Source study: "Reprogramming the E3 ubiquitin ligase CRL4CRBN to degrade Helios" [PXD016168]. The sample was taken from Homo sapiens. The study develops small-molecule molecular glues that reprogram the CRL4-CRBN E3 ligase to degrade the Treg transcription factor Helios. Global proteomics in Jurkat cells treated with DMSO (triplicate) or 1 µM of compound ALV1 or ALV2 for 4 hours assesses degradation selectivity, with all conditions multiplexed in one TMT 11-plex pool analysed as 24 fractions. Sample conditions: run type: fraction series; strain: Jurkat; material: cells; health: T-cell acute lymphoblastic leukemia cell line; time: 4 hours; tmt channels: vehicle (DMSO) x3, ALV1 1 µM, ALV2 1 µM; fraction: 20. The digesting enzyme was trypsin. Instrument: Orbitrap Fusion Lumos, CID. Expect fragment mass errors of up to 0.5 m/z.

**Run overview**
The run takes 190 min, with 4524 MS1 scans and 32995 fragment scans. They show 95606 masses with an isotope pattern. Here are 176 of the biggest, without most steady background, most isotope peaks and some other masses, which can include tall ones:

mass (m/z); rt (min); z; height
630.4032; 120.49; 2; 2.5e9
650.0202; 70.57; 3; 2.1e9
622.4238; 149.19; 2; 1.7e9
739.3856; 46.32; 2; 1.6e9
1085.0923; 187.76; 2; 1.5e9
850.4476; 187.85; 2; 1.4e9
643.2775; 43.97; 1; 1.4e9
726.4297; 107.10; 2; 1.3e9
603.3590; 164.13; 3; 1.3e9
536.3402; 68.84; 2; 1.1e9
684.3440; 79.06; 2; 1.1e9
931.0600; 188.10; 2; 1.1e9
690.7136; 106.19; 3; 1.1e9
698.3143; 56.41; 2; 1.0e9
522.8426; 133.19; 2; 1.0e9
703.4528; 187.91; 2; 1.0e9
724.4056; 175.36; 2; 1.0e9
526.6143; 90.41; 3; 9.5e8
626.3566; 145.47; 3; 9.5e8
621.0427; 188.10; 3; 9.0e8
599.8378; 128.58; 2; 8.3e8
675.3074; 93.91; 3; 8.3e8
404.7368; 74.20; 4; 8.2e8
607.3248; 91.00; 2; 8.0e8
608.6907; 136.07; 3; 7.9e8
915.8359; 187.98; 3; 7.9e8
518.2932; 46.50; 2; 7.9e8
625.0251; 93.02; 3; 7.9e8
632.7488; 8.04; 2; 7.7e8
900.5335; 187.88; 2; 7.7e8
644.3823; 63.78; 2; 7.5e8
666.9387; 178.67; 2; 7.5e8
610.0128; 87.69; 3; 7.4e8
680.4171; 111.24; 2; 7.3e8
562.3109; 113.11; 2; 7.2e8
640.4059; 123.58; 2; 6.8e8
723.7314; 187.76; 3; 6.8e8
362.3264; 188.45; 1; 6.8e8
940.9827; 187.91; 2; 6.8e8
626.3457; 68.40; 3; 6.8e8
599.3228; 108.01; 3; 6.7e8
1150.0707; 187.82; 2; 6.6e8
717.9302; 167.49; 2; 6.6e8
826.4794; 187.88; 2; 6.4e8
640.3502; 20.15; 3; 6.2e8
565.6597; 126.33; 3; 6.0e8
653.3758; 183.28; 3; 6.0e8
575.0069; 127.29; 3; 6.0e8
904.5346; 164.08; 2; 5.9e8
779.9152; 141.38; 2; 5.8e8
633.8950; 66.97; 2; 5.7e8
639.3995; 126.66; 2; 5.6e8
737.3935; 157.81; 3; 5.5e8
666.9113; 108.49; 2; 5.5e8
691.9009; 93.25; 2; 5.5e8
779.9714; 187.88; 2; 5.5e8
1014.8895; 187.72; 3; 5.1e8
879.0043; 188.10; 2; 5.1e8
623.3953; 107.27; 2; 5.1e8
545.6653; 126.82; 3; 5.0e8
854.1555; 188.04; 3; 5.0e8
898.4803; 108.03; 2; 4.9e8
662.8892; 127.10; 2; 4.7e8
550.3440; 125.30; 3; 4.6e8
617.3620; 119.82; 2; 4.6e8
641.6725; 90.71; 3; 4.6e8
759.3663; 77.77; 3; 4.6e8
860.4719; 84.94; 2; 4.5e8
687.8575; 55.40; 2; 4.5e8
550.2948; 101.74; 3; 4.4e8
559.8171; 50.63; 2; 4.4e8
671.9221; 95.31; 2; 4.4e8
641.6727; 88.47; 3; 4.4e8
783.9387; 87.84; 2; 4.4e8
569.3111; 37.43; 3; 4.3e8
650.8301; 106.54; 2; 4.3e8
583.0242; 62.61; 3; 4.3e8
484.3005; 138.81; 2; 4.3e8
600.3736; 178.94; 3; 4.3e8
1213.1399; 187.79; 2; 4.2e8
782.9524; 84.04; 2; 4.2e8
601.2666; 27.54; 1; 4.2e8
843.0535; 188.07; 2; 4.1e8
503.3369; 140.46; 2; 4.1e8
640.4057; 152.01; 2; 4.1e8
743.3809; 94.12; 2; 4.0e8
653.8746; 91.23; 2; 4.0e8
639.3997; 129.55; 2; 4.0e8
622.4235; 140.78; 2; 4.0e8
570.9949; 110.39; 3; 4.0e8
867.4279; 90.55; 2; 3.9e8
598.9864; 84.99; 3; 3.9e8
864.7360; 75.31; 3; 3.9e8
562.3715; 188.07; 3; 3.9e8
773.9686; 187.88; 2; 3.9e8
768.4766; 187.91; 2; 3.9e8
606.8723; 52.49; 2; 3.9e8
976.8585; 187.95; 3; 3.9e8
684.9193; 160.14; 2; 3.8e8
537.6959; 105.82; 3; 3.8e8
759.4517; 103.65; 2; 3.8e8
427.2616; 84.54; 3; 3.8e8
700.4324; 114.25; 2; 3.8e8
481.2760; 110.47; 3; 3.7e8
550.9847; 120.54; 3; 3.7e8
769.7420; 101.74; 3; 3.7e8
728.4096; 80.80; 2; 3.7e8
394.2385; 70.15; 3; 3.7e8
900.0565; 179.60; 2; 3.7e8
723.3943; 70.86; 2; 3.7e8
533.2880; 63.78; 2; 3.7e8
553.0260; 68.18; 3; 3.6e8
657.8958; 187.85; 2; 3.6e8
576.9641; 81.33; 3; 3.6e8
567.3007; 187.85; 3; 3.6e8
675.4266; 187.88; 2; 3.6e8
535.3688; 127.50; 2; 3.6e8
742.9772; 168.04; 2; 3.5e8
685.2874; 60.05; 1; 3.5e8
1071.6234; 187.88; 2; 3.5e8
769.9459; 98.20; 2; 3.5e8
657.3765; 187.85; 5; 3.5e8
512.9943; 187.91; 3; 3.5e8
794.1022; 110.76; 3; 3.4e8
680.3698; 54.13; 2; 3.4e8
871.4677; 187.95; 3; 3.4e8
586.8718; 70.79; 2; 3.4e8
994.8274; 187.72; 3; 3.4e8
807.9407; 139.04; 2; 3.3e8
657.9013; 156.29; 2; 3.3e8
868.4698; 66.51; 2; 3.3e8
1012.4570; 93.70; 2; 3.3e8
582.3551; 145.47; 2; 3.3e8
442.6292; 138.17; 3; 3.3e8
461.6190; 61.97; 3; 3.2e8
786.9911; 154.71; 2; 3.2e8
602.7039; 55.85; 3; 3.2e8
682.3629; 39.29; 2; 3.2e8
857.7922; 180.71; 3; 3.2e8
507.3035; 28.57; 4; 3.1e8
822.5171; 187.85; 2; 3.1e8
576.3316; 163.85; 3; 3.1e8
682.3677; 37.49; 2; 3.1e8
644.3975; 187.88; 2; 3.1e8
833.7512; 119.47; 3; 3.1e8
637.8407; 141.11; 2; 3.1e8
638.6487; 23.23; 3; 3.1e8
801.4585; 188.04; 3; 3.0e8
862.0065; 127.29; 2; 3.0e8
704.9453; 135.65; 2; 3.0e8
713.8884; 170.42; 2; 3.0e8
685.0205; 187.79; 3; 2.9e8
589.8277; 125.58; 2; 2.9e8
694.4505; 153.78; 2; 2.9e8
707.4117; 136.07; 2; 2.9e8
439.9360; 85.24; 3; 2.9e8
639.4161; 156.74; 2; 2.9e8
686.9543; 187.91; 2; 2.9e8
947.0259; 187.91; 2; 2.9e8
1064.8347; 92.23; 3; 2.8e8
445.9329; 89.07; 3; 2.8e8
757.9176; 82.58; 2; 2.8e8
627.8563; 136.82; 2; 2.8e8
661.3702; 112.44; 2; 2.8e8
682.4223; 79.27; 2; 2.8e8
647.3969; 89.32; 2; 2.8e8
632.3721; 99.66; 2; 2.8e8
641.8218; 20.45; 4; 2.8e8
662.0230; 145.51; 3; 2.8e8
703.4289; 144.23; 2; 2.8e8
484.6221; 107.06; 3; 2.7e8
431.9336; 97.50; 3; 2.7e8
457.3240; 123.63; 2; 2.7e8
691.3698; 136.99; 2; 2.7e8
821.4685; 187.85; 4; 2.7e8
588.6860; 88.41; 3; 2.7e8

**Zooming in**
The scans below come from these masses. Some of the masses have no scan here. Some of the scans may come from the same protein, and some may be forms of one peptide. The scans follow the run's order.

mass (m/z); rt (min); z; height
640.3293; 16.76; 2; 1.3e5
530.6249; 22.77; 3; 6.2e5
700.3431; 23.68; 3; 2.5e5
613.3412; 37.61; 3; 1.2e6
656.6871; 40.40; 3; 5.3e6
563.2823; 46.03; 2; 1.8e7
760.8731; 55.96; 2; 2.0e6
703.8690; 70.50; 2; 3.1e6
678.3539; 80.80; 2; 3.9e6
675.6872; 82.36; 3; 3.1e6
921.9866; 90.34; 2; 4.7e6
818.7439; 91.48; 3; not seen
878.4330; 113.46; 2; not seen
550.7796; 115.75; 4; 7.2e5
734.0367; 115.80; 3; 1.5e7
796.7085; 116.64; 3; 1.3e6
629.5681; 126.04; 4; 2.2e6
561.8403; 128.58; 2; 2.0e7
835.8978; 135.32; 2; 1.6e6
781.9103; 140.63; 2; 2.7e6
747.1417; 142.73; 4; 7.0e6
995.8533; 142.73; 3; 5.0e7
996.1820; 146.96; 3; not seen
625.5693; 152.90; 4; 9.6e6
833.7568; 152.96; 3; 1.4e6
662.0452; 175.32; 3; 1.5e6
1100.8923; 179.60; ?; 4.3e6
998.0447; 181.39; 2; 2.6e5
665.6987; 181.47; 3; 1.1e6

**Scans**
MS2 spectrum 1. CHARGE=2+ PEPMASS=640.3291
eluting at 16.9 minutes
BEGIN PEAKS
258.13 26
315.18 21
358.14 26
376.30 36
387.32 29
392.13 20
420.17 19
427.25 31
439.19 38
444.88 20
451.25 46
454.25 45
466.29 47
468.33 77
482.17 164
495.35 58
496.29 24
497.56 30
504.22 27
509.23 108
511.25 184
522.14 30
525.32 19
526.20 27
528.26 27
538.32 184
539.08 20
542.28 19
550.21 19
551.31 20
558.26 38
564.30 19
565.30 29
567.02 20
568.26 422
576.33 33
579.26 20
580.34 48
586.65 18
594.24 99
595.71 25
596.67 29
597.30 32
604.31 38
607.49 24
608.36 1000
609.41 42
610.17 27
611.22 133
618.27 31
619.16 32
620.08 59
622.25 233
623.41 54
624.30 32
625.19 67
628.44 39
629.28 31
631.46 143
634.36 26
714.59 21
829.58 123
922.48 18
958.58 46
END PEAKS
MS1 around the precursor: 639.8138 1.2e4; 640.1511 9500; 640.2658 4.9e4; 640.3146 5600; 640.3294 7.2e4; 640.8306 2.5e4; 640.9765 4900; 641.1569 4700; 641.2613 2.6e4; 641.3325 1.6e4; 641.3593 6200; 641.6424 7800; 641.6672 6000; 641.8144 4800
Call: (+229.16)-QAVSVDEM(+15.99)R, 25%
Explained peaks: {"b1": 358.14, "y3": 451.25, "b3-NH3": 511.25, "b3": 528.26, "p-H2O^2": 631.46, "b5": 714.59, "b6": 829.58, "b7": 958.58}

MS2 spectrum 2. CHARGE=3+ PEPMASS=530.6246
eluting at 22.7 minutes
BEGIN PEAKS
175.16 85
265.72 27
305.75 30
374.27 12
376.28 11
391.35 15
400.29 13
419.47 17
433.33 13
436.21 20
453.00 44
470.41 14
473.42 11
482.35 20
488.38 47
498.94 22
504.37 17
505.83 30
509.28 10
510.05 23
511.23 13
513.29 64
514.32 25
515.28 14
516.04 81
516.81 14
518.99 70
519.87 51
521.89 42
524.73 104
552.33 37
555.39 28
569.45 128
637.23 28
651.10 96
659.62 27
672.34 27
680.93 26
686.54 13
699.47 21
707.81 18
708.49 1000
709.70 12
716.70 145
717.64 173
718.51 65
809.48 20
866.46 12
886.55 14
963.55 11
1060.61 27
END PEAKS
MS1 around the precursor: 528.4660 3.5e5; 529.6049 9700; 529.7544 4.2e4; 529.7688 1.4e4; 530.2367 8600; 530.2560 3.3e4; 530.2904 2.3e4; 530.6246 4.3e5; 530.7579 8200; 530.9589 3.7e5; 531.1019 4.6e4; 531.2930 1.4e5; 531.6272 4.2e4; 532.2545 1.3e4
Call: (+229.16)-SGRPPGTGVVYDR, 99%
Explained peaks: {"y1": 175.16, "b3^2": 265.72, "y3-NH3": 436.21, "y9^2": 482.35, "b3-NH3": 513.29, "b3-NH3+i": 514.32, "y10-H2O^2": 521.89, "p-H2O^3": 524.73, "y4": 552.33, "b10^2": 569.45, "b11^2": 651.10, "b12-H2O^2": 699.47, "y6 or b12^2": 708.49, "y7": 809.48, "y8": 866.46, "y9": 963.55, "y10": 1060.61}

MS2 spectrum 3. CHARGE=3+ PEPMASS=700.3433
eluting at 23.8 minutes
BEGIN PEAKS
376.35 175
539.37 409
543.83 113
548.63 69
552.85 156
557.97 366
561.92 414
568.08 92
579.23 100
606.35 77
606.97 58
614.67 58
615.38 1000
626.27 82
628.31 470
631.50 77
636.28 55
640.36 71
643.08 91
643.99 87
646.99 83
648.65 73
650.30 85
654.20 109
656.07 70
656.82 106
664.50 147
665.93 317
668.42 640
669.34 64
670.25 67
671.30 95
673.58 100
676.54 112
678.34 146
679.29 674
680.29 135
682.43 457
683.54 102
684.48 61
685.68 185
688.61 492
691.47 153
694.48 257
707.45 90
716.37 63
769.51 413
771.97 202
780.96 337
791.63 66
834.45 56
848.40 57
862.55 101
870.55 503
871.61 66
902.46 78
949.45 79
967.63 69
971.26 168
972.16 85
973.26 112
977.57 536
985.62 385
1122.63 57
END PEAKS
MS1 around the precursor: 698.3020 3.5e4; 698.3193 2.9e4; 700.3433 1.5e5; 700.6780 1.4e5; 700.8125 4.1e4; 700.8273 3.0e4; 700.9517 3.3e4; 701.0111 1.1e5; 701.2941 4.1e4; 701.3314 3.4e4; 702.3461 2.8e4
Call: (+229.16)-SVTNC(+57.02)GEHDTTEYK(+229.16), 99%
Explained peaks: {"y1": 376.35, "y2": 539.37, "y7-H2O^2": 552.85, "b8^2": 557.97, "y7^2": 561.92, "b9-H2O^2": 606.35, "b9^2": 615.38, "y8^2": 626.27, "b4": 631.50, "b10-H2O^2": 656.82, "b10^2": 665.93, "y3": 668.42, "y3+i": 669.34, "p-H2O^3": 694.48, "b11-H2O^2": 707.45, "b11^2": 716.37, "y4": 769.51, "b12-H2O^2": 771.97, "b12^2": 780.96, "b6": 848.40, "b13^2": 862.55, "y5": 870.55, "y5+i": 871.61, "y6-H2O": 967.63, "b7": 977.57, "y6": 985.62, "y7": 1122.63}

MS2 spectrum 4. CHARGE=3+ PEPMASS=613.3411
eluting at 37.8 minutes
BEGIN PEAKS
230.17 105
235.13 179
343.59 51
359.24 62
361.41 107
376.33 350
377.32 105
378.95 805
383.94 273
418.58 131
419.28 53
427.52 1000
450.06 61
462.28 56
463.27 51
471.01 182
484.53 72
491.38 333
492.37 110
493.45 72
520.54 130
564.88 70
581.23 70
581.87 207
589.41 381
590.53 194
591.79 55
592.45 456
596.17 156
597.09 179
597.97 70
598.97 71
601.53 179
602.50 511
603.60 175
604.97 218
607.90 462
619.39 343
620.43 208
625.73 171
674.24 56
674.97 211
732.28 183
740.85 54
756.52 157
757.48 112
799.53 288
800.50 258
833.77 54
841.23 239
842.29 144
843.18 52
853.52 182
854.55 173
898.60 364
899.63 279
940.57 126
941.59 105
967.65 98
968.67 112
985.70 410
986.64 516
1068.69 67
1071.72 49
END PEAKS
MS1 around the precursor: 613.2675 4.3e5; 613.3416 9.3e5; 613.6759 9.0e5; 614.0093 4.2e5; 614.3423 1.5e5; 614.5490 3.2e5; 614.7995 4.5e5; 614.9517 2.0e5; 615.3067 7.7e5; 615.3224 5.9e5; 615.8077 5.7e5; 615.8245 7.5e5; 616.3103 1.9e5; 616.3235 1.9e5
Call: (+229.16)-ETEPLVSPHQDK(+229.16), 99%
Explained peaks: {"b1": 359.24, "y1": 376.33, "y1+i": 377.32, "y4^2": 378.95, "y5^2": 427.52, "b6^2": 450.06, "y6^2": 471.01, "b7-H2O^2": 484.53, "y2": 491.38, "y2+i": 492.37, "y7^2": 520.54, "b3": 589.41, "b3+i": 590.53, "y3": 619.39, "y9^2": 625.73, "y4": 756.52, "b5": 799.53, "y5": 853.52, "b6": 898.60, "y6": 940.57, "b7-H2O": 967.65, "b7": 985.70}

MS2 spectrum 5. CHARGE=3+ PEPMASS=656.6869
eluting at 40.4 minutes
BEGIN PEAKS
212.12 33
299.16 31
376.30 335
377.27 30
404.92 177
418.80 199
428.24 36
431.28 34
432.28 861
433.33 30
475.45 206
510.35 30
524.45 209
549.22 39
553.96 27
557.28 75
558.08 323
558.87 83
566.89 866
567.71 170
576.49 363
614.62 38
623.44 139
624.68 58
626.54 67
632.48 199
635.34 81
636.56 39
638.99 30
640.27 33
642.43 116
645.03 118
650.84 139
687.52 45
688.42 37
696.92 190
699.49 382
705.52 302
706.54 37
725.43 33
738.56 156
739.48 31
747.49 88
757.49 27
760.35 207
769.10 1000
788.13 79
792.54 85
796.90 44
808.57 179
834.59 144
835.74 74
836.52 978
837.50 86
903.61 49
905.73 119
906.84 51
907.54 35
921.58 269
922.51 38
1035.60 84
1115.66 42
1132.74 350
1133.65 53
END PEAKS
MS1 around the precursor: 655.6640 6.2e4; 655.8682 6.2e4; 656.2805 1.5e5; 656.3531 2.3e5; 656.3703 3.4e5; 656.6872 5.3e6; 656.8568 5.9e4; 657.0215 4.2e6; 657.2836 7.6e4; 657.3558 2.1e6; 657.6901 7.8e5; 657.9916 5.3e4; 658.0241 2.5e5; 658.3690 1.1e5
Call: (+229.16)-SDPLGHPNSEETVK(+229.16), 99%
Explained peaks: {"y1": 376.30, "y1+i": 377.27, "b6^2": 418.80, "b2": 432.28, "b2+i": 433.33, "y2": 475.45, "b8^2": 524.45, "y8-H2O^2": 558.08, "y8^2": 566.89, "y3": 576.49, "b10-H2O^2": 623.44, "y9-H2O^2": 626.54, "b10^2": 632.48, "y9^2": 635.34, "b4": 642.43, "p-H2O^3": 650.84, "y4-H2O": 687.52, "b11^2": 696.92, "b5": 699.49, "y4": 705.52, "y4+i": 706.54, "b12-H2O^2": 738.56, "b12^2": 747.49, "y12^2": 769.10, "b13^2": 796.90, "a6": 808.57, "y5": 834.59, "y5+i": 835.74, "b6": 836.52, "b6+i": 837.50, "y6-H2O": 903.61, "y6": 921.58, "y6+i": 922.51, "y7": 1035.60, "y8-NH3": 1115.66, "y8": 1132.74, "y8+i": 1133.65}

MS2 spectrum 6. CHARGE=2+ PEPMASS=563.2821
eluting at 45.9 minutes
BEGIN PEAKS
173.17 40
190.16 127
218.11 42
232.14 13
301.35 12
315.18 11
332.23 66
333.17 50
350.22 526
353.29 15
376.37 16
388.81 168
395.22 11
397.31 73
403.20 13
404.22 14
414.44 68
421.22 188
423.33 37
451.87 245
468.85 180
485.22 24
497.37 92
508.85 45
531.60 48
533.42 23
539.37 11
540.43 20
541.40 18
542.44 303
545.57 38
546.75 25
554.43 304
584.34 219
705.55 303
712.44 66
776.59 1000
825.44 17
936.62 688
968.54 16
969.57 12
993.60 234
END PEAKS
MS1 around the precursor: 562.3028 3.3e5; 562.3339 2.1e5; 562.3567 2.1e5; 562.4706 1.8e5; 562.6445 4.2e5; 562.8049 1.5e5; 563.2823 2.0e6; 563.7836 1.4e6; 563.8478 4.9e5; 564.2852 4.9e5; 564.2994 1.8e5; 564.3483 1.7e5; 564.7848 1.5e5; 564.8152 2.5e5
Call: (+229.16)-ALQYAC(+57.02)GN, 99%
Explained peaks: {"y2-NH3": 173.17, "y2": 190.16, "b1": 301.35, "y3-H2O": 332.23, "y3": 350.22, "b2": 414.44, "y4": 421.22, "b3": 542.44, "p-H2O^2": 554.43, "y5": 584.34, "b4": 705.55, "y6": 712.44, "b5": 776.59, "b6": 936.62, "b7": 993.60}

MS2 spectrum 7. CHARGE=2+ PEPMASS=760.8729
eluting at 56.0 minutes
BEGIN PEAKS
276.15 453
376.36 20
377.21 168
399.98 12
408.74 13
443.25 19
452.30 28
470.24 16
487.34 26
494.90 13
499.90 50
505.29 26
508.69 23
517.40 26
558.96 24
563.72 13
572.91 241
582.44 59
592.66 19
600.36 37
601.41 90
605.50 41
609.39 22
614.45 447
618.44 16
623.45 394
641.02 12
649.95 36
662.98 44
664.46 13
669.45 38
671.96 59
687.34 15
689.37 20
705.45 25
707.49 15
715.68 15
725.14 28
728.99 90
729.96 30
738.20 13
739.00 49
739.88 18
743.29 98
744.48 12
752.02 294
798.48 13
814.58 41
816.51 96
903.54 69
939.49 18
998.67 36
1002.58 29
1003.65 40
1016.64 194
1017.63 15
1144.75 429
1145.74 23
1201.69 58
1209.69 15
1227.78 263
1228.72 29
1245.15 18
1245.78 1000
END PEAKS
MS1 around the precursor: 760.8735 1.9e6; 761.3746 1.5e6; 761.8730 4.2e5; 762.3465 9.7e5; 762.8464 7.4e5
Call: (+229.16)-QSHSFSLQTPC(+57.02), 99%
Explained peaks: {"y2": 276.15, "y3": 377.21, "b6^2": 452.30, "y4-H2O": 487.34, "y4": 505.29, "b8^2": 572.91, "b3": 582.44, "y5-H2O": 600.36, "y5-NH3": 601.41, "b9-H2O^2": 614.45, "b9^2": 623.45, "b4": 669.45, "b10^2": 671.96, "y6": 705.45, "p-H2O^2": 752.02, "b5": 816.51, "b6": 903.54, "b7-H2O": 998.67, "b7": 1016.64, "b7+i": 1017.63, "b8": 1144.75, "b9-H2O": 1227.78, "b9": 1245.78}

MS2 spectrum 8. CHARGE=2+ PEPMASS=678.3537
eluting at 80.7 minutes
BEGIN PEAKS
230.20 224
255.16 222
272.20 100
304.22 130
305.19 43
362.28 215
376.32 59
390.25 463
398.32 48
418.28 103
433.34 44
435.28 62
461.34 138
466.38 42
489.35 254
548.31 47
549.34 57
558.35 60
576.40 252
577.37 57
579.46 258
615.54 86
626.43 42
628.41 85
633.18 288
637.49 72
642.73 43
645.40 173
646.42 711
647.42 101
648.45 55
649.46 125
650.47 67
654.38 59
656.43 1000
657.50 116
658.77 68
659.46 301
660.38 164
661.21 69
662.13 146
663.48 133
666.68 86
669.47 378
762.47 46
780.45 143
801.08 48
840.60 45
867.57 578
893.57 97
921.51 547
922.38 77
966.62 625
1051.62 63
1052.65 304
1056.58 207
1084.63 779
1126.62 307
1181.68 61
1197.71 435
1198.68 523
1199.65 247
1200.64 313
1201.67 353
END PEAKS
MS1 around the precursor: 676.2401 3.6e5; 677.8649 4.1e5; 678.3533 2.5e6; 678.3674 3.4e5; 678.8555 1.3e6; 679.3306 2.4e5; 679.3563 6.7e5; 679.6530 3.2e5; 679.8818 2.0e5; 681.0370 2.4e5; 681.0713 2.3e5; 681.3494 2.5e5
Call: (+229.16)-C(+57.02)VSTPFYPR, 99%
Explained peaks: {"y2-NH3": 255.16, "y2": 272.20, "a1": 362.28, "b1": 390.25, "y3-NH3": 418.28, "y3": 435.28, "a2": 461.34, "b2": 489.35, "a3": 548.31, "b3-H2O": 558.35, "b3": 576.40, "b3+i": 577.37, "a4": 649.46, "b4-H2O": 659.46, "b4-H2O+i": 660.38, "p-H2O^2": 669.47, "y6-H2O": 762.47, "y6": 780.45, "y7": 867.57, "a6": 893.57, "b6": 921.51, "b6+i": 922.38, "y8": 966.62, "a7": 1056.58, "b7": 1084.63, "b8": 1181.68}

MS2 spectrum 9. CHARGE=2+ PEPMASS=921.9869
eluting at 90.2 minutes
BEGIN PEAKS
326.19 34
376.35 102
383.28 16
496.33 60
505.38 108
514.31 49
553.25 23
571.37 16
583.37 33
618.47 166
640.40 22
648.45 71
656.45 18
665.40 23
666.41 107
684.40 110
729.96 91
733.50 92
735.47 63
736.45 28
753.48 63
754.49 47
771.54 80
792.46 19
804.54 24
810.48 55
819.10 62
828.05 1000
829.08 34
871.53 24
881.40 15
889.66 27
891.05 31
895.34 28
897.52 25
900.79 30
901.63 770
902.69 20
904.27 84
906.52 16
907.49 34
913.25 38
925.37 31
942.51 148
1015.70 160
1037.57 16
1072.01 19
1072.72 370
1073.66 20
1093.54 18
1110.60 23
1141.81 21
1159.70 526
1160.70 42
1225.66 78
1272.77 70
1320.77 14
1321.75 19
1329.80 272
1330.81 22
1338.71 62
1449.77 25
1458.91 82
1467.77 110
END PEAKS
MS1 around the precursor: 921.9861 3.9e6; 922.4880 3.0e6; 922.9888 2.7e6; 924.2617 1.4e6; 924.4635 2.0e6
Call: TSPVEGLSGNPADLEK(+229.16), 99%
Explained peaks: {"y1": 376.35, "b5-H2O": 496.33, "y2": 505.38, "b5": 514.31, "b6-H2O": 553.25, "b6": 571.37, "y3": 618.47, "a7": 656.45, "y11^2": 665.40, "b7-H2O": 666.41, "b7": 684.40, "y12^2": 729.96, "y4": 733.50, "b8-H2O": 753.48, "b8": 771.54, "y5": 804.54, "b9-H2O": 810.48, "y14^2": 828.05, "y15^2": 871.53, "y6": 901.63, "y6+i": 902.69, "p-H2O^2": 913.25, "b10": 942.51, "y7": 1015.70, "y8": 1072.72, "y8+i": 1073.66, "b12-NH3": 1093.54, "b12": 1110.60, "y9-H2O": 1141.81, "y9": 1159.70, "y9+i": 1160.70, "b13": 1225.66, "y10": 1272.77, "b14-H2O": 1320.77, "y11": 1329.80, "y11+i": 1330.81, "b14": 1338.71, "b15-H2O": 1449.77, "y12": 1458.91, "b15": 1467.77}

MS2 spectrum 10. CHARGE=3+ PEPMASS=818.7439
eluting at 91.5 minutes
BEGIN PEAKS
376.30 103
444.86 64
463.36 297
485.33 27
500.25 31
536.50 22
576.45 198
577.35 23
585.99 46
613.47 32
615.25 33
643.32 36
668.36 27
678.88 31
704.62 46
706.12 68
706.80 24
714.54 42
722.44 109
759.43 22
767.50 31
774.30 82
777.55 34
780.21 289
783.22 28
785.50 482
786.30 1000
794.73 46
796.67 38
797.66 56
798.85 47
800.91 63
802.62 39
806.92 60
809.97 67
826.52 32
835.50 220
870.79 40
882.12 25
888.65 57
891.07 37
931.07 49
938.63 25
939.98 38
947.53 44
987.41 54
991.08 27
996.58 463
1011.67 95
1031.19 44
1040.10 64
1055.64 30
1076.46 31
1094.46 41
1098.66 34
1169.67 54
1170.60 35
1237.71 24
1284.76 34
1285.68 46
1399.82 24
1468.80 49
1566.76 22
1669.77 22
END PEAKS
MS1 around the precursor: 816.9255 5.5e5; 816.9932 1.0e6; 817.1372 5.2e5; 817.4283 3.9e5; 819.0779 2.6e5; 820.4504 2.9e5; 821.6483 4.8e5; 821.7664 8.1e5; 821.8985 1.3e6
Call: (+229.16)-AALQTAPESADDS(+79.97)PSQLSK(+229.16), 99%
Explained peaks: {"y1": 376.30, "y6^2": 444.86, "y2": 463.36, "b3": 485.33, "y3": 576.45, "y3+i": 577.35, "b4": 613.47, "y9^2": 643.32, "y10^2": 678.88, "y4": 704.62, "b5": 714.54, "y11^2": 722.44, "b6-H2O": 767.50, "b6": 785.50, "p-H3PO4^3": 786.30, "y13^2": 835.50, "y6": 888.65, "b16-H3PO4^2": 891.07, "b16-H2O^2": 931.07, "b16^2": 939.98, "b17-H3PO4^2": 947.53, "b18-H3PO4^2": 991.08, "b17^2": 996.58, "b8": 1011.67, "b18^2": 1040.10, "y7": 1055.64, "b9": 1098.66, "b10": 1169.67, "b11": 1284.76, "y9": 1285.68, "b12": 1399.82, "b13-H3PO4": 1468.80, "b13": 1566.76, "y13": 1669.77}

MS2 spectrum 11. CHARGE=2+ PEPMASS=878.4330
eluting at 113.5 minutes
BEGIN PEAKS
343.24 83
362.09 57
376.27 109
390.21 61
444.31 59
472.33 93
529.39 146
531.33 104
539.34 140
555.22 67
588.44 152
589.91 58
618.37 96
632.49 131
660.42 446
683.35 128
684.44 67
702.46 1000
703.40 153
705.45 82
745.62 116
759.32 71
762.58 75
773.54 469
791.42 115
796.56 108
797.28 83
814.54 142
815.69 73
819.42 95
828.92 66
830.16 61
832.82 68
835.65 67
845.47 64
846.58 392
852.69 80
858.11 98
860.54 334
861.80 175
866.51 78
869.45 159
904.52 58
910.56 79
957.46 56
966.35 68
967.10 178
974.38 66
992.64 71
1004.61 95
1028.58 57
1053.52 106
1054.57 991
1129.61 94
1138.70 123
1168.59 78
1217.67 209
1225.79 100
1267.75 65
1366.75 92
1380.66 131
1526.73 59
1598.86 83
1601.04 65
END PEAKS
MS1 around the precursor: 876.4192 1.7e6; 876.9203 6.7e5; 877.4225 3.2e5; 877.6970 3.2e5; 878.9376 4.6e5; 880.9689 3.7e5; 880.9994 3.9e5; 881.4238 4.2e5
Call: unknown

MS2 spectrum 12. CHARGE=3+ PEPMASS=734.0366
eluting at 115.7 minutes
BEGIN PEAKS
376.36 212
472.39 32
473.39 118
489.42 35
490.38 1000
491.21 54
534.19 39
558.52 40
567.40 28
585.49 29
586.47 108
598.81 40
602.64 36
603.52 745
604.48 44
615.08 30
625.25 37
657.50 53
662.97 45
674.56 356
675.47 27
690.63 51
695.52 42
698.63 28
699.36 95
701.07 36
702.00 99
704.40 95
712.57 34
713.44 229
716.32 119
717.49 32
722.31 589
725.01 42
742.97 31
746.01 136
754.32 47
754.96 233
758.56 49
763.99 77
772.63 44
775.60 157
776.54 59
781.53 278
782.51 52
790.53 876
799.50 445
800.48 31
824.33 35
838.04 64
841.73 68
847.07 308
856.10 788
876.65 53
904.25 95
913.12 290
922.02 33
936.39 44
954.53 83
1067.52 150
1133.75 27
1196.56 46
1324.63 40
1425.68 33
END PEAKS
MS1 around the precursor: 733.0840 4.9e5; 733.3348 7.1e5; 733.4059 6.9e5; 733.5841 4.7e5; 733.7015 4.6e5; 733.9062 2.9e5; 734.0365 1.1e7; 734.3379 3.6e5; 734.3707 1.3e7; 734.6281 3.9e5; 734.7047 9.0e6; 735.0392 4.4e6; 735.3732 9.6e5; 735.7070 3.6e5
Call: DHDDAAESLIEQTTALNK(+229.16), 99%
Explained peaks: {"y1": 376.36, "y2-H2O": 472.39, "y2-NH3": 473.39, "y2": 490.38, "y2+i": 491.21, "y8^2": 567.40, "y3-H2O": 585.49, "y3-NH3": 586.47, "b11^2": 598.81, "y3": 603.52, "y3+i": 604.48, "b6": 625.25, "y4-NH3": 657.50, "b12^2": 662.97, "y4": 674.56, "y4+i": 675.47, "b13-H2O^2": 704.40, "b13^2": 713.44, "b7": 754.32, "b14-H2O^2": 754.96, "y5-NH3": 758.56, "b14^2": 763.99, "y5": 775.60, "y5+i": 776.54, "b15-H2O^2": 790.53, "b15^2": 799.50, "b16-H2O^2": 847.07, "b16^2": 856.10, "y6": 876.65, "b17-H2O^2": 904.25, "b17^2": 913.12, "b9": 954.53, "b10": 1067.52, "y8": 1133.75, "b11": 1196.56, "b12": 1324.63, "b13": 1425.68}

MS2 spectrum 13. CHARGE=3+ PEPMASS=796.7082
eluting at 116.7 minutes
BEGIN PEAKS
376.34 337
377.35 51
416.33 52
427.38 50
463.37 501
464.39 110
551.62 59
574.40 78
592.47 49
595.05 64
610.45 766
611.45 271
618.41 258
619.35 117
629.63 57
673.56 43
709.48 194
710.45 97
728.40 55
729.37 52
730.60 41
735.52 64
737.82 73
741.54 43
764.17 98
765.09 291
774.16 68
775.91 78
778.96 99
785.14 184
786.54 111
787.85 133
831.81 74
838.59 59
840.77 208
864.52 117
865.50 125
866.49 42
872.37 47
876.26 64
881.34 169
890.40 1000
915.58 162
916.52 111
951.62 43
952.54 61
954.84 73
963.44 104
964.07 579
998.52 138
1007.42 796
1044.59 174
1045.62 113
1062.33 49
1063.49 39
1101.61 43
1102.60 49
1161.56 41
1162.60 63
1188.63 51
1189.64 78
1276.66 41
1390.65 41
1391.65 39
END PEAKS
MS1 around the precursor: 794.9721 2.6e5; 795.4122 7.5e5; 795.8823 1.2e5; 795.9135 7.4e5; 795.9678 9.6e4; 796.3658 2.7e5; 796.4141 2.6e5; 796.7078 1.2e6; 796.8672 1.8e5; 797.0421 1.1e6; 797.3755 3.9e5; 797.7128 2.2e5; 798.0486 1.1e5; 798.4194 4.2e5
Call: (+229.16)-WN(+0.98)SPAEEGSSDC(+57.02)EVFSK(+229.16), 95%
Explained peaks: {"y1": 376.34, "y1+i": 377.35, "b1": 416.33, "y2": 463.37, "y2+i": 464.39, "b9^2": 595.05, "y3": 610.45, "y3+i": 611.45, "b3": 618.41, "b3+i": 619.35, "y4": 709.48, "y4+i": 710.45, "y11-H2O^2": 728.40, "b12^2": 775.91, "b5": 786.54, "y5": 838.59, "b13^2": 840.77, "b6": 915.58, "b6+i": 916.52, "b15^2": 963.44, "y6": 998.52, "b16^2": 1007.42, "b7": 1044.59, "b7+i": 1045.62, "b8": 1101.61, "b9": 1188.63, "b11": 1390.65, "b11+i": 1391.65}

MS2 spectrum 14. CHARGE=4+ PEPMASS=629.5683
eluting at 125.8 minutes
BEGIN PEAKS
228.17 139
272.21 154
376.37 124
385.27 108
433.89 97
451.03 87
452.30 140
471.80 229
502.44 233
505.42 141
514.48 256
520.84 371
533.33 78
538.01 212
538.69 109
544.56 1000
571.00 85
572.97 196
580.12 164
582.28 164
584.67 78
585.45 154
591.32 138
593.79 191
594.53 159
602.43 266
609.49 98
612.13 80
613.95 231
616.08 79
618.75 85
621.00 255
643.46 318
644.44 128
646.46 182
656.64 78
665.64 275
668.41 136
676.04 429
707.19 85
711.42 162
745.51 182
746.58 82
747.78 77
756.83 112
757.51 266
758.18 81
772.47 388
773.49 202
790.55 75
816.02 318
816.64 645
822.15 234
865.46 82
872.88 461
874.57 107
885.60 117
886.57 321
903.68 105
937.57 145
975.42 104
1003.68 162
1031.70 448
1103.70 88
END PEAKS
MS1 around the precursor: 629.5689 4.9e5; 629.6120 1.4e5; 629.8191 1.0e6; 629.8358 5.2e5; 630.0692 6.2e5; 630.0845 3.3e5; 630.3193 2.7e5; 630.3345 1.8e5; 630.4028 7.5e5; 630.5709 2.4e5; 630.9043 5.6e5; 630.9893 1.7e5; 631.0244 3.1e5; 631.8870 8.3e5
Call: (+229.16)-SIHSFM(+15.99)THPEFAIEEELPR, 99%
Explained peaks: {"y2": 272.21, "y3": 385.27, "y4": 514.48, "b11^3": 520.84, "b12^3": 544.56, "b13^3": 582.28, "b8^2": 593.79, "y5": 643.46, "y5+i": 644.44, "y11-H2O^2": 656.64, "y11^2": 665.64, "b10^2": 707.19, "y6": 772.47, "y6+i": 773.49, "b12^2": 816.02, "b13^2": 872.88, "y7": 885.60, "y16^2": 975.42, "b7-H2O": 1031.70, "y9": 1103.70}

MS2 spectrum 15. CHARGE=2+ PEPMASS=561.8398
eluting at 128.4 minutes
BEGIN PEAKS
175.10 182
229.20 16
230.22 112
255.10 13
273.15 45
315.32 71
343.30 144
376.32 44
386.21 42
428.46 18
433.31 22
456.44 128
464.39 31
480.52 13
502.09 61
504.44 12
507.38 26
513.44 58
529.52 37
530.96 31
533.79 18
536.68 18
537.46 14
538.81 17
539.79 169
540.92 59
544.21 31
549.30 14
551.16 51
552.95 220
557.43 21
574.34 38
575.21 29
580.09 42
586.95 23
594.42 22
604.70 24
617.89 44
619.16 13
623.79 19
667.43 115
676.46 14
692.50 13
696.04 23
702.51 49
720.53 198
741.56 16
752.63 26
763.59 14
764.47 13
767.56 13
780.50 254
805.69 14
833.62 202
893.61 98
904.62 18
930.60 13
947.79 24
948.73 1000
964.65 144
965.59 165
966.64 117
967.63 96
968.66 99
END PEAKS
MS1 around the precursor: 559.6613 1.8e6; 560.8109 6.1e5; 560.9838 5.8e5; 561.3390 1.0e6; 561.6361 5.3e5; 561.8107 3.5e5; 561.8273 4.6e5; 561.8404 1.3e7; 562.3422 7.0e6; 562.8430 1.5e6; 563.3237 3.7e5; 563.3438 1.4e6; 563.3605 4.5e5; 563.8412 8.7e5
Call: (+229.16)-LLTYLDR, 99%
Explained peaks: {"y1": 175.10, "y2-NH3": 273.15, "a1": 315.32, "b1": 343.30, "y3-NH3": 386.21, "b2": 456.44, "a3": 529.52, "p-H2O^2": 552.95, "b3": 557.43, "y5": 667.43, "b4-H2O": 702.51, "b4": 720.53, "y6": 780.50, "b5": 833.62, "b6": 948.73}

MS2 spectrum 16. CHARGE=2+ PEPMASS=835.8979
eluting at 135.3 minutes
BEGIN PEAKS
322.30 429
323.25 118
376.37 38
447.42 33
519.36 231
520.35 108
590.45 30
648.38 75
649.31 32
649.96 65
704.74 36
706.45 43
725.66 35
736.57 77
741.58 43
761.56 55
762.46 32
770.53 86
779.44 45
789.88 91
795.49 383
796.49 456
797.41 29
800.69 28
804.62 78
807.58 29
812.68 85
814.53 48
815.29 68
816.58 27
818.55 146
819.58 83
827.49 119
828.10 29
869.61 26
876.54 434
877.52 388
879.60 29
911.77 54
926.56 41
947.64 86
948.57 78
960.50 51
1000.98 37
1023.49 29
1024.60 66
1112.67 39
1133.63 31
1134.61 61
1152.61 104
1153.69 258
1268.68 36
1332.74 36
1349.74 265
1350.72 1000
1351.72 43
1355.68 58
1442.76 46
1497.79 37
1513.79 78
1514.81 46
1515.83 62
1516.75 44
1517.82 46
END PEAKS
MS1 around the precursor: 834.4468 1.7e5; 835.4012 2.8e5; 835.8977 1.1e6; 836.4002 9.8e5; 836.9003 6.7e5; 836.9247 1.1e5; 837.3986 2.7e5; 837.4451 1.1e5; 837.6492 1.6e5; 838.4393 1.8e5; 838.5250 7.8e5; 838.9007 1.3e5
Call: (+229.16)-SSDELDAWTDFR, 99%
Explained peaks: {"y2": 322.30, "a2": 376.37, "b3": 519.36, "b4": 648.38, "b4+i": 649.31, "y5-H2O": 706.45, "b5": 761.56, "b5+i": 762.46, "y6": 795.49, "b6": 876.54, "b7": 947.64, "y8": 1023.49, "b8": 1133.63, "y9-H2O": 1134.61, "y9": 1152.61, "b10": 1349.74}

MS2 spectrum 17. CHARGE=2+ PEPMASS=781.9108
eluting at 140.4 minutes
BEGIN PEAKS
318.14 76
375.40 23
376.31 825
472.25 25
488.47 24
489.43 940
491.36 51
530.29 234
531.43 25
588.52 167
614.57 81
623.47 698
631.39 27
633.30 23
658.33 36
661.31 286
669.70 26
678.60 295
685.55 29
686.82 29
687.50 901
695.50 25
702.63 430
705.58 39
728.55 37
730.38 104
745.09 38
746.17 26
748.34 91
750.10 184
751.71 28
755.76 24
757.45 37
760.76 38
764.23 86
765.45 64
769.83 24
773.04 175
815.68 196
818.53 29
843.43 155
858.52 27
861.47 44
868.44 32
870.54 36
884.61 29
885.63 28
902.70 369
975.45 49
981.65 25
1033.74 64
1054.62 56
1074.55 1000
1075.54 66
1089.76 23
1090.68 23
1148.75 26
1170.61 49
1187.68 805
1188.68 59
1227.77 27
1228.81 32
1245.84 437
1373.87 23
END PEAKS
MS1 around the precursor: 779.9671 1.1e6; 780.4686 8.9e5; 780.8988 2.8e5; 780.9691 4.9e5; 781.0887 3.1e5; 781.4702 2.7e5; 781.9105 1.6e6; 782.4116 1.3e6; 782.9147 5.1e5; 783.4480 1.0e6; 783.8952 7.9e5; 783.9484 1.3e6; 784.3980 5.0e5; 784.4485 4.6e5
Call: (+42.01)-M(+15.99)QPDMSLNVIK(+229.16), 99%
Explained peaks: {"b2": 318.14, "y1": 376.31, "y2": 489.43, "b4": 530.29, "b4+i": 531.43, "y3": 588.52, "y9-H2O^2": 614.57, "y9^2": 623.47, "a5": 633.30, "b5": 661.31, "y10-H2O^2": 678.60, "y4-NH3": 685.55, "y10^2": 687.50, "y4": 702.63, "b6-H2O": 730.38, "b6": 748.34, "p-H2O^2": 773.04, "y5": 815.68, "b7-H2O": 843.43, "b7": 861.47, "y6-H2O": 884.61, "y6": 902.70, "b8": 975.45, "y7": 1033.74, "b9": 1074.55, "b9+i": 1075.54, "y8": 1148.75, "b10-NH3": 1170.61, "b10": 1187.68, "b10+i": 1188.68, "y9-H2O": 1227.77, "y9-NH3": 1228.81, "y9": 1245.84, "y10": 1373.87}

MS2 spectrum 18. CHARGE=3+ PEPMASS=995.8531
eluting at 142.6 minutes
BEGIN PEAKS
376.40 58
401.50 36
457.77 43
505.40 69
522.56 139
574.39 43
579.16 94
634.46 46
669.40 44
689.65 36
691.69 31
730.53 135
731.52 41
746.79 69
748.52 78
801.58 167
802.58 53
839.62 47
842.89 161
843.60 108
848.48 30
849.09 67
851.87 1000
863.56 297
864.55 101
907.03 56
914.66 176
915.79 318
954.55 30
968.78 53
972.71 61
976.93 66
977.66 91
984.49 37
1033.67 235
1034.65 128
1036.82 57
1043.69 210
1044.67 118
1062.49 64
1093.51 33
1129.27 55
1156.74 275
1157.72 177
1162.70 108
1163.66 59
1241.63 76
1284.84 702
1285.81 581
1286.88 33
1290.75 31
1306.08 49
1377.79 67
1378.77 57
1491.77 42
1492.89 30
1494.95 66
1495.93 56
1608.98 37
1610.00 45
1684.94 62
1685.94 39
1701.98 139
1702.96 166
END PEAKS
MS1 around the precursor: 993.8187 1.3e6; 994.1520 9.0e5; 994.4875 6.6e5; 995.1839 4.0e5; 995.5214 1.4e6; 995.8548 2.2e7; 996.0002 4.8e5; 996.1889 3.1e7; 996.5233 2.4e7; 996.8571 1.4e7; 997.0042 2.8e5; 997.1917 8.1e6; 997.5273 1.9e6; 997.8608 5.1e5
Call: (+229.16)-TQDGVALEIQPLNSQEGIDNEEK(+229.16), 99%
Explained peaks: {"y1": 376.40, "y2": 505.40, "b8^2": 522.56, "b3": 574.39, "b9^2": 579.16, "y3": 634.46, "y10^2": 689.65, "b11^2": 691.69, "b5": 730.53, "y4": 748.52, "b6": 801.58, "b6+i": 802.58, "b14-H2O^2": 839.62, "y13-H2O^2 or y13-NH3^2": 842.89, "y13^2": 851.87, "y5": 863.56, "y5+i": 864.55, "b7": 914.66, "y14^2": 915.79, "y7": 1033.67, "y7+i": 1034.65, "y16^2": 1036.82, "b8": 1043.69, "b8+i": 1044.67, "b9": 1156.74, "b9+i": 1157.72, "y8": 1162.70, "y8+i": 1163.66, "b10": 1284.84, "b10+i": 1285.81, "y9": 1290.75, "y10": 1377.79, "y10+i": 1378.77, "y11": 1491.77, "y11+i": 1492.89, "b12": 1494.95, "b12+i": 1495.93, "b13": 1608.98, "b13+i": 1610.00, "y13-NH3": 1684.94, "y13-NH3+i": 1685.94, "y13": 1701.98, "y13+i": 1702.96}

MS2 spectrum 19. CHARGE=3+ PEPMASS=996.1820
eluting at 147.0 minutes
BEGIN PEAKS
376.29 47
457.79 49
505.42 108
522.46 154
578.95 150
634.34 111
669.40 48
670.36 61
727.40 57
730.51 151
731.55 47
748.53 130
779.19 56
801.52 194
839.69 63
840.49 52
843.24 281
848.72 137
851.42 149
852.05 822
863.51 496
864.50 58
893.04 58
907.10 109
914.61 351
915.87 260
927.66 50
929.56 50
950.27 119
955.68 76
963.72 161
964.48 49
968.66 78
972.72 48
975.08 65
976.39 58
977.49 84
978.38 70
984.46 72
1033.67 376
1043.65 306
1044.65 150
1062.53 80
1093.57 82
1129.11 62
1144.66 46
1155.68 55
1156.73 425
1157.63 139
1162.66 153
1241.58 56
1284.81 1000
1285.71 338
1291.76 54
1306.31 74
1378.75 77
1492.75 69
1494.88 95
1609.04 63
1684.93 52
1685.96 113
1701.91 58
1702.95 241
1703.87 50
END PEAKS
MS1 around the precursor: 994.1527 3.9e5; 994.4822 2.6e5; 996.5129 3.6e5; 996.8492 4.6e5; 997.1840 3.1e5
Against scan 18, the neutral mass is about 0.99 Da heavier. Recurring here: scan 18's y2, y3, y4, y5, y7, y8, y13^2 and y14^2.
Call: (+229.16)-TQDGVALEIQPLNSQ(+0.98)EGIDNEEK(+229.16), 85%; (+229.16)-TQDGVALEIQPLN(+0.98)SQEGIDNEEK(+229.16), 10%
The peaks do not settle the modification site.
Explained peaks, assuming the first: {"y1": 376.29, "y2": 505.42, "b8^2": 522.46, "b9^2": 578.95, "y3": 634.34, "b5": 730.51, "y4": 748.53, "b6": 801.52, "b14-H2O^2": 839.69, "y13-H2O^2": 843.24, "b14^2": 848.72, "y13^2": 852.05, "y5": 863.51, "y5+i": 864.50, "y14-H2O^2": 907.10, "b7": 914.61, "y14^2": 915.87, "y15-H2O^2": 963.72, "b16-H2O^2": 968.66, "y15^2": 972.72, "b16^2": 977.49, "y7": 1033.67, "b8": 1043.65, "b8+i": 1044.65, "b18^2": 1062.53, "y17^2": 1093.57, "y18^2": 1129.11, "y8-H2O": 1144.66, "b9": 1156.73, "b9+i": 1157.63, "y8": 1162.66, "b10": 1284.81, "b10+i": 1285.71, "y9": 1291.76, "b22^2": 1306.31, "y10": 1378.75, "y11": 1492.75, "b12": 1494.88, "b13": 1609.04, "y13-H2O": 1684.93, "y13-NH3": 1685.96, "y13": 1702.95, "y13+i": 1703.87}

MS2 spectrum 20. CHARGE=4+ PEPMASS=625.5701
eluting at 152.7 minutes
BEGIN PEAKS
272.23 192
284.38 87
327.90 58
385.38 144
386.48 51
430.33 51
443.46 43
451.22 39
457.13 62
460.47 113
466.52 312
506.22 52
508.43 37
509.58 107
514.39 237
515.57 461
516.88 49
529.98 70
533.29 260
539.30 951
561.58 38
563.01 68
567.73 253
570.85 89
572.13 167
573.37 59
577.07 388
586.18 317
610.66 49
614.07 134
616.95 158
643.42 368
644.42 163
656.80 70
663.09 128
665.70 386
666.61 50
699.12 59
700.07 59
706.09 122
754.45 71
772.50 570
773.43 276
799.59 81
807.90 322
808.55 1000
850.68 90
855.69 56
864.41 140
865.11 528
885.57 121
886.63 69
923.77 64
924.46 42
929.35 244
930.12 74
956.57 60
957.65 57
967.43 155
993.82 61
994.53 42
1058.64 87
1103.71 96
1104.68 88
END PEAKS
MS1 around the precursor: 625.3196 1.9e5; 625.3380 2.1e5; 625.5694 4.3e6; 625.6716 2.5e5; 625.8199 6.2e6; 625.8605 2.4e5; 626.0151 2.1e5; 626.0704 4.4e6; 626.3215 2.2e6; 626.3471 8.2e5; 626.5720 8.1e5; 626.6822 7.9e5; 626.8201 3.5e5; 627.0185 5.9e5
Compared with scan 14, this peptide measures about 15.99 Da lighter. Recurring here: that scan's y2, y3, y4, y5, y6, y7, y9 and y11^2. Moved by the same mass, divided by the ion's charge: that scan's b8^2 to 586.18, b10^2 to 699.12, b11^3 to 515.57, b12^2 to 807.90, b13^2 to 864.41.
Call: (+229.16)-SIHSFMTHPEFAIEEELPR, 99%
Explained peaks: {"y2": 272.23, "b3^2": 284.38, "b4^2": 327.90, "y3": 385.38, "y3+i": 386.48, "b2": 430.33, "y7^2": 443.46, "b10^3": 466.52, "y4": 514.39, "b11^3": 515.57, "b12^3 or a3": 539.30, "b13^3": 577.07, "b8^2": 586.18, "y10^2": 616.95, "y5": 643.42, "y5+i": 644.42, "b15^3": 663.09, "y11^2": 665.70, "b10^2": 699.12, "b16^3": 706.09, "y6-H2O": 754.45, "y6": 772.50, "y6+i": 773.43, "b12^2": 807.90, "b13^2": 864.41, "y7": 885.57, "y7+i": 886.63, "y15^2": 923.77, "b14^2": 929.35, "y8": 956.57, "y16^2": 967.43, "b15^2": 993.82, "y9": 1103.71}

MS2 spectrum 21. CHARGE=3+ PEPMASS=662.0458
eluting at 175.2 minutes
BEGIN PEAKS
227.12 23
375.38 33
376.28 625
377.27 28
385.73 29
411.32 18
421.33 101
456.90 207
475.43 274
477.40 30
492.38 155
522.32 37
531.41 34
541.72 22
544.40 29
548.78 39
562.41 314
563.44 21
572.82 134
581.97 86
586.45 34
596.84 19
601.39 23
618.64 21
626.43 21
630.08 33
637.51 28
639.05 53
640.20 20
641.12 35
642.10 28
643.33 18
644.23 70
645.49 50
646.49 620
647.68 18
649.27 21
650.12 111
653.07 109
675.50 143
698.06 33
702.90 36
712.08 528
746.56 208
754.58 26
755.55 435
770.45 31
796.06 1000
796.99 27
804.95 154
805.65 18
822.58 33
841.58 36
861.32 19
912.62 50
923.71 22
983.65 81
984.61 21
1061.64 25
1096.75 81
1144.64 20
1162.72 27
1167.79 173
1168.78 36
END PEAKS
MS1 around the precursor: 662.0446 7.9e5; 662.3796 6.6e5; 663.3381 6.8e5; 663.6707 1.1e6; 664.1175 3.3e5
Call: (+229.16)-AVATEC(+57.02)SLTFLSVK(+229.16), 99%
Explained peaks: {"y1": 376.28, "y1+i": 377.27, "y2": 475.43, "b8-H2O^2": 522.32, "b8^2": 531.41, "y3": 562.41, "y3+i": 563.44, "b9-H2O^2": 572.82, "b9^2": 581.97, "b10-H2O^2": 646.49, "y4": 675.50, "b11-H2O^2": 702.90, "b11^2": 712.08, "b12-H2O^2": 746.56, "b12^2": 755.55, "b13-H2O^2": 796.06, "b13^2": 804.95, "y5": 822.58, "y6": 923.71, "b8": 1061.64, "b9": 1162.72}

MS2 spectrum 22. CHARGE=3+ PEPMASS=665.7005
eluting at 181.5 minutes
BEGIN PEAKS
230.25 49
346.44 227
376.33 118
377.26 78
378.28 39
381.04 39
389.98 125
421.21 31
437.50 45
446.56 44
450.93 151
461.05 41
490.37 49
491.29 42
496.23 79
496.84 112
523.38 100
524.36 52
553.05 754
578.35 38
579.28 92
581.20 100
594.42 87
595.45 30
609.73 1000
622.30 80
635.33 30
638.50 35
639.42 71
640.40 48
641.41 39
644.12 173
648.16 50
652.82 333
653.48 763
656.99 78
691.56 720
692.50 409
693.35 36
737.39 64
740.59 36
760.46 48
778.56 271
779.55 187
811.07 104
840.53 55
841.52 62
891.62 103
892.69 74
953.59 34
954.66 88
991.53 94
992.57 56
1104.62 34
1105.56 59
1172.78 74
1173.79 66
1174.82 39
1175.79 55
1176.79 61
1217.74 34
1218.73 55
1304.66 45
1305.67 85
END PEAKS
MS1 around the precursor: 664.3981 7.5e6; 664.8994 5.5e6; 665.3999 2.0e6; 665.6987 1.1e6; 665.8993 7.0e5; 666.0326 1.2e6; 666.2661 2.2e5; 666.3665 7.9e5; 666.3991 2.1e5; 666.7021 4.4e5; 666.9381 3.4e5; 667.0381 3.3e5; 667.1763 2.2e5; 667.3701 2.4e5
Call: (+229.16)-GC(+57.02)ALQ(+0.98)C(+57.02)AILSPAFK(+229.16), 95%
Explained peaks: {"y4^2": 346.44, "y1": 376.33, "y5^2": 389.98, "a3": 490.37, "b7^2": 496.23, "y2": 523.38, "b8^2": 553.05, "y3": 594.42, "y3+i": 595.45, "b9^2": 609.73, "b10-H2O^2": 644.12, "b10^2": 652.82, "y4": 691.56, "y4+i": 692.50, "b5": 760.46, "y5": 778.56, "y6": 891.62, "y6+i": 892.69, "b7": 991.53, "b7+i": 992.57, "b8": 1104.62, "y9-NH3": 1218.73, "b10": 1304.66}

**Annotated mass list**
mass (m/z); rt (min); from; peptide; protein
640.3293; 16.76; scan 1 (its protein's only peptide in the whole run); (+229.16)-QAVSVDEM(+15.99)R (only a guess); KIF3A, if the peptide is right (rests on one peptide)
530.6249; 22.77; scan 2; (+229.16)-SGRPPGTGVVYDR; SETD2
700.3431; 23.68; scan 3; (+229.16)-SVTNC(+57.02)GEHDTTEYK(+229.16); PTPN6
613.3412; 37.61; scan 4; (+229.16)-ETEPLVSPHQDK(+229.16); SETD2
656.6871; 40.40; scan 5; (+229.16)-SDPLGHPNSEETVK(+229.16); SETD2
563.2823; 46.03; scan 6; (+229.16)-ALQYAC(+57.02)GN; SMC1A
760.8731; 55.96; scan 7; (+229.16)-QSHSFSLQTPC(+57.02); SETD2
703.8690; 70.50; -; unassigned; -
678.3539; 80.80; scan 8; (+229.16)-C(+57.02)VSTPFYPR; NBAS
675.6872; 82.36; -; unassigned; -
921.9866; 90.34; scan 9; TSPVEGLSGNPADLEK(+229.16); ATP2B4
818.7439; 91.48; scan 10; (+229.16)-AALQTAPESADDS(+79.97)PSQLSK(+229.16); FOXO3
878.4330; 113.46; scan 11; unassigned; -
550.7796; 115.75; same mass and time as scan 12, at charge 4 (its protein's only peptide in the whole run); DHDDAAESLIEQTTALNK(+229.16); FGFR1OP2 (rests on one peptide)
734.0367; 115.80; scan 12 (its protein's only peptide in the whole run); DHDDAAESLIEQTTALNK(+229.16); FGFR1OP2 (rests on one peptide)
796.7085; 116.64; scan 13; (+229.16)-WN(+0.98)SPAEEGSSDC(+57.02)EVFSK(+229.16); HSPA4
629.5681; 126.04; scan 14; (+229.16)-SIHSFM(+15.99)THPEFAIEEELPR; ATP2B4
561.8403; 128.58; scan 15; (+229.16)-LLTYLDR; NBAS
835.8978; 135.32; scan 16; (+229.16)-SSDELDAWTDFR; FOXO3
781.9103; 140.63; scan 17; (+42.01)-M(+15.99)QPDMSLNVIK(+229.16); RIPK1
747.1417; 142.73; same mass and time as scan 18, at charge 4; (+229.16)-TQDGVALEIQPLNSQEGIDNEEK(+229.16); ATP2B4
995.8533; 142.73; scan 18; (+229.16)-TQDGVALEIQPLNSQEGIDNEEK(+229.16); ATP2B4
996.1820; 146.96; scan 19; (+229.16)-TQDGVALEIQPLNSQ(+0.98)EGIDNEEK(+229.16) (site uncertain); ATP2B4
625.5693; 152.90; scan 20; (+229.16)-SIHSFMTHPEFAIEEELPR; ATP2B4
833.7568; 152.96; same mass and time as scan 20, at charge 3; (+229.16)-SIHSFMTHPEFAIEEELPR; ATP2B4
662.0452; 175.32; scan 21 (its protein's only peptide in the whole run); (+229.16)-AVATEC(+57.02)SLTFLSVK(+229.16); PEX6 (rests on one peptide)
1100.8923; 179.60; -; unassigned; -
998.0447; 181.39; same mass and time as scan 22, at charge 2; (+229.16)-GC(+57.02)ALQ(+0.98)C(+57.02)AILSPAFK(+229.16); HSPA4 (or a close relative)
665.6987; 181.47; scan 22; (+229.16)-GC(+57.02)ALQ(+0.98)C(+57.02)AILSPAFK(+229.16); HSPA4 (or a close relative)

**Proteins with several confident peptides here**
- Scans 2, 4, 5 and 7: 4 peptides of Histone-lysine N-methyltransferase SETD2 (SETD2, Q9BYW2). These scans cover residues 584-594, 748-759, 1178-1191 and 1310-1322 of its 2564 residues.
- Scans 8 and 15: 2 peptides of NBAS subunit of NRZ tethering complex (NBAS, A2RRP1). These scans cover residues 688-694 and 2303-2311 of its 2371 residues.
- Scans 9, 14, 18, 19 and 20: 3 peptides of Plasma membrane calcium-transporting ATPase 4 (ATP2B4, P23634). These scans cover residues 60-75, 315-337 and 1162-1180 of its 1241 residues.
- Scans 10 and 16: 2 peptides of Forkhead box protein O3 (FOXO3, O43524). These scans cover residues 272-290 and 299-310 of its 673 residues.
- Scans 13 and 22: 2 peptides of Heat shock 70 kDa protein 4 (HSPA4, P34932). These scans cover residues 375-388 and 406-422 of its 840 residues. 1 of the peptides could also come from a close relative.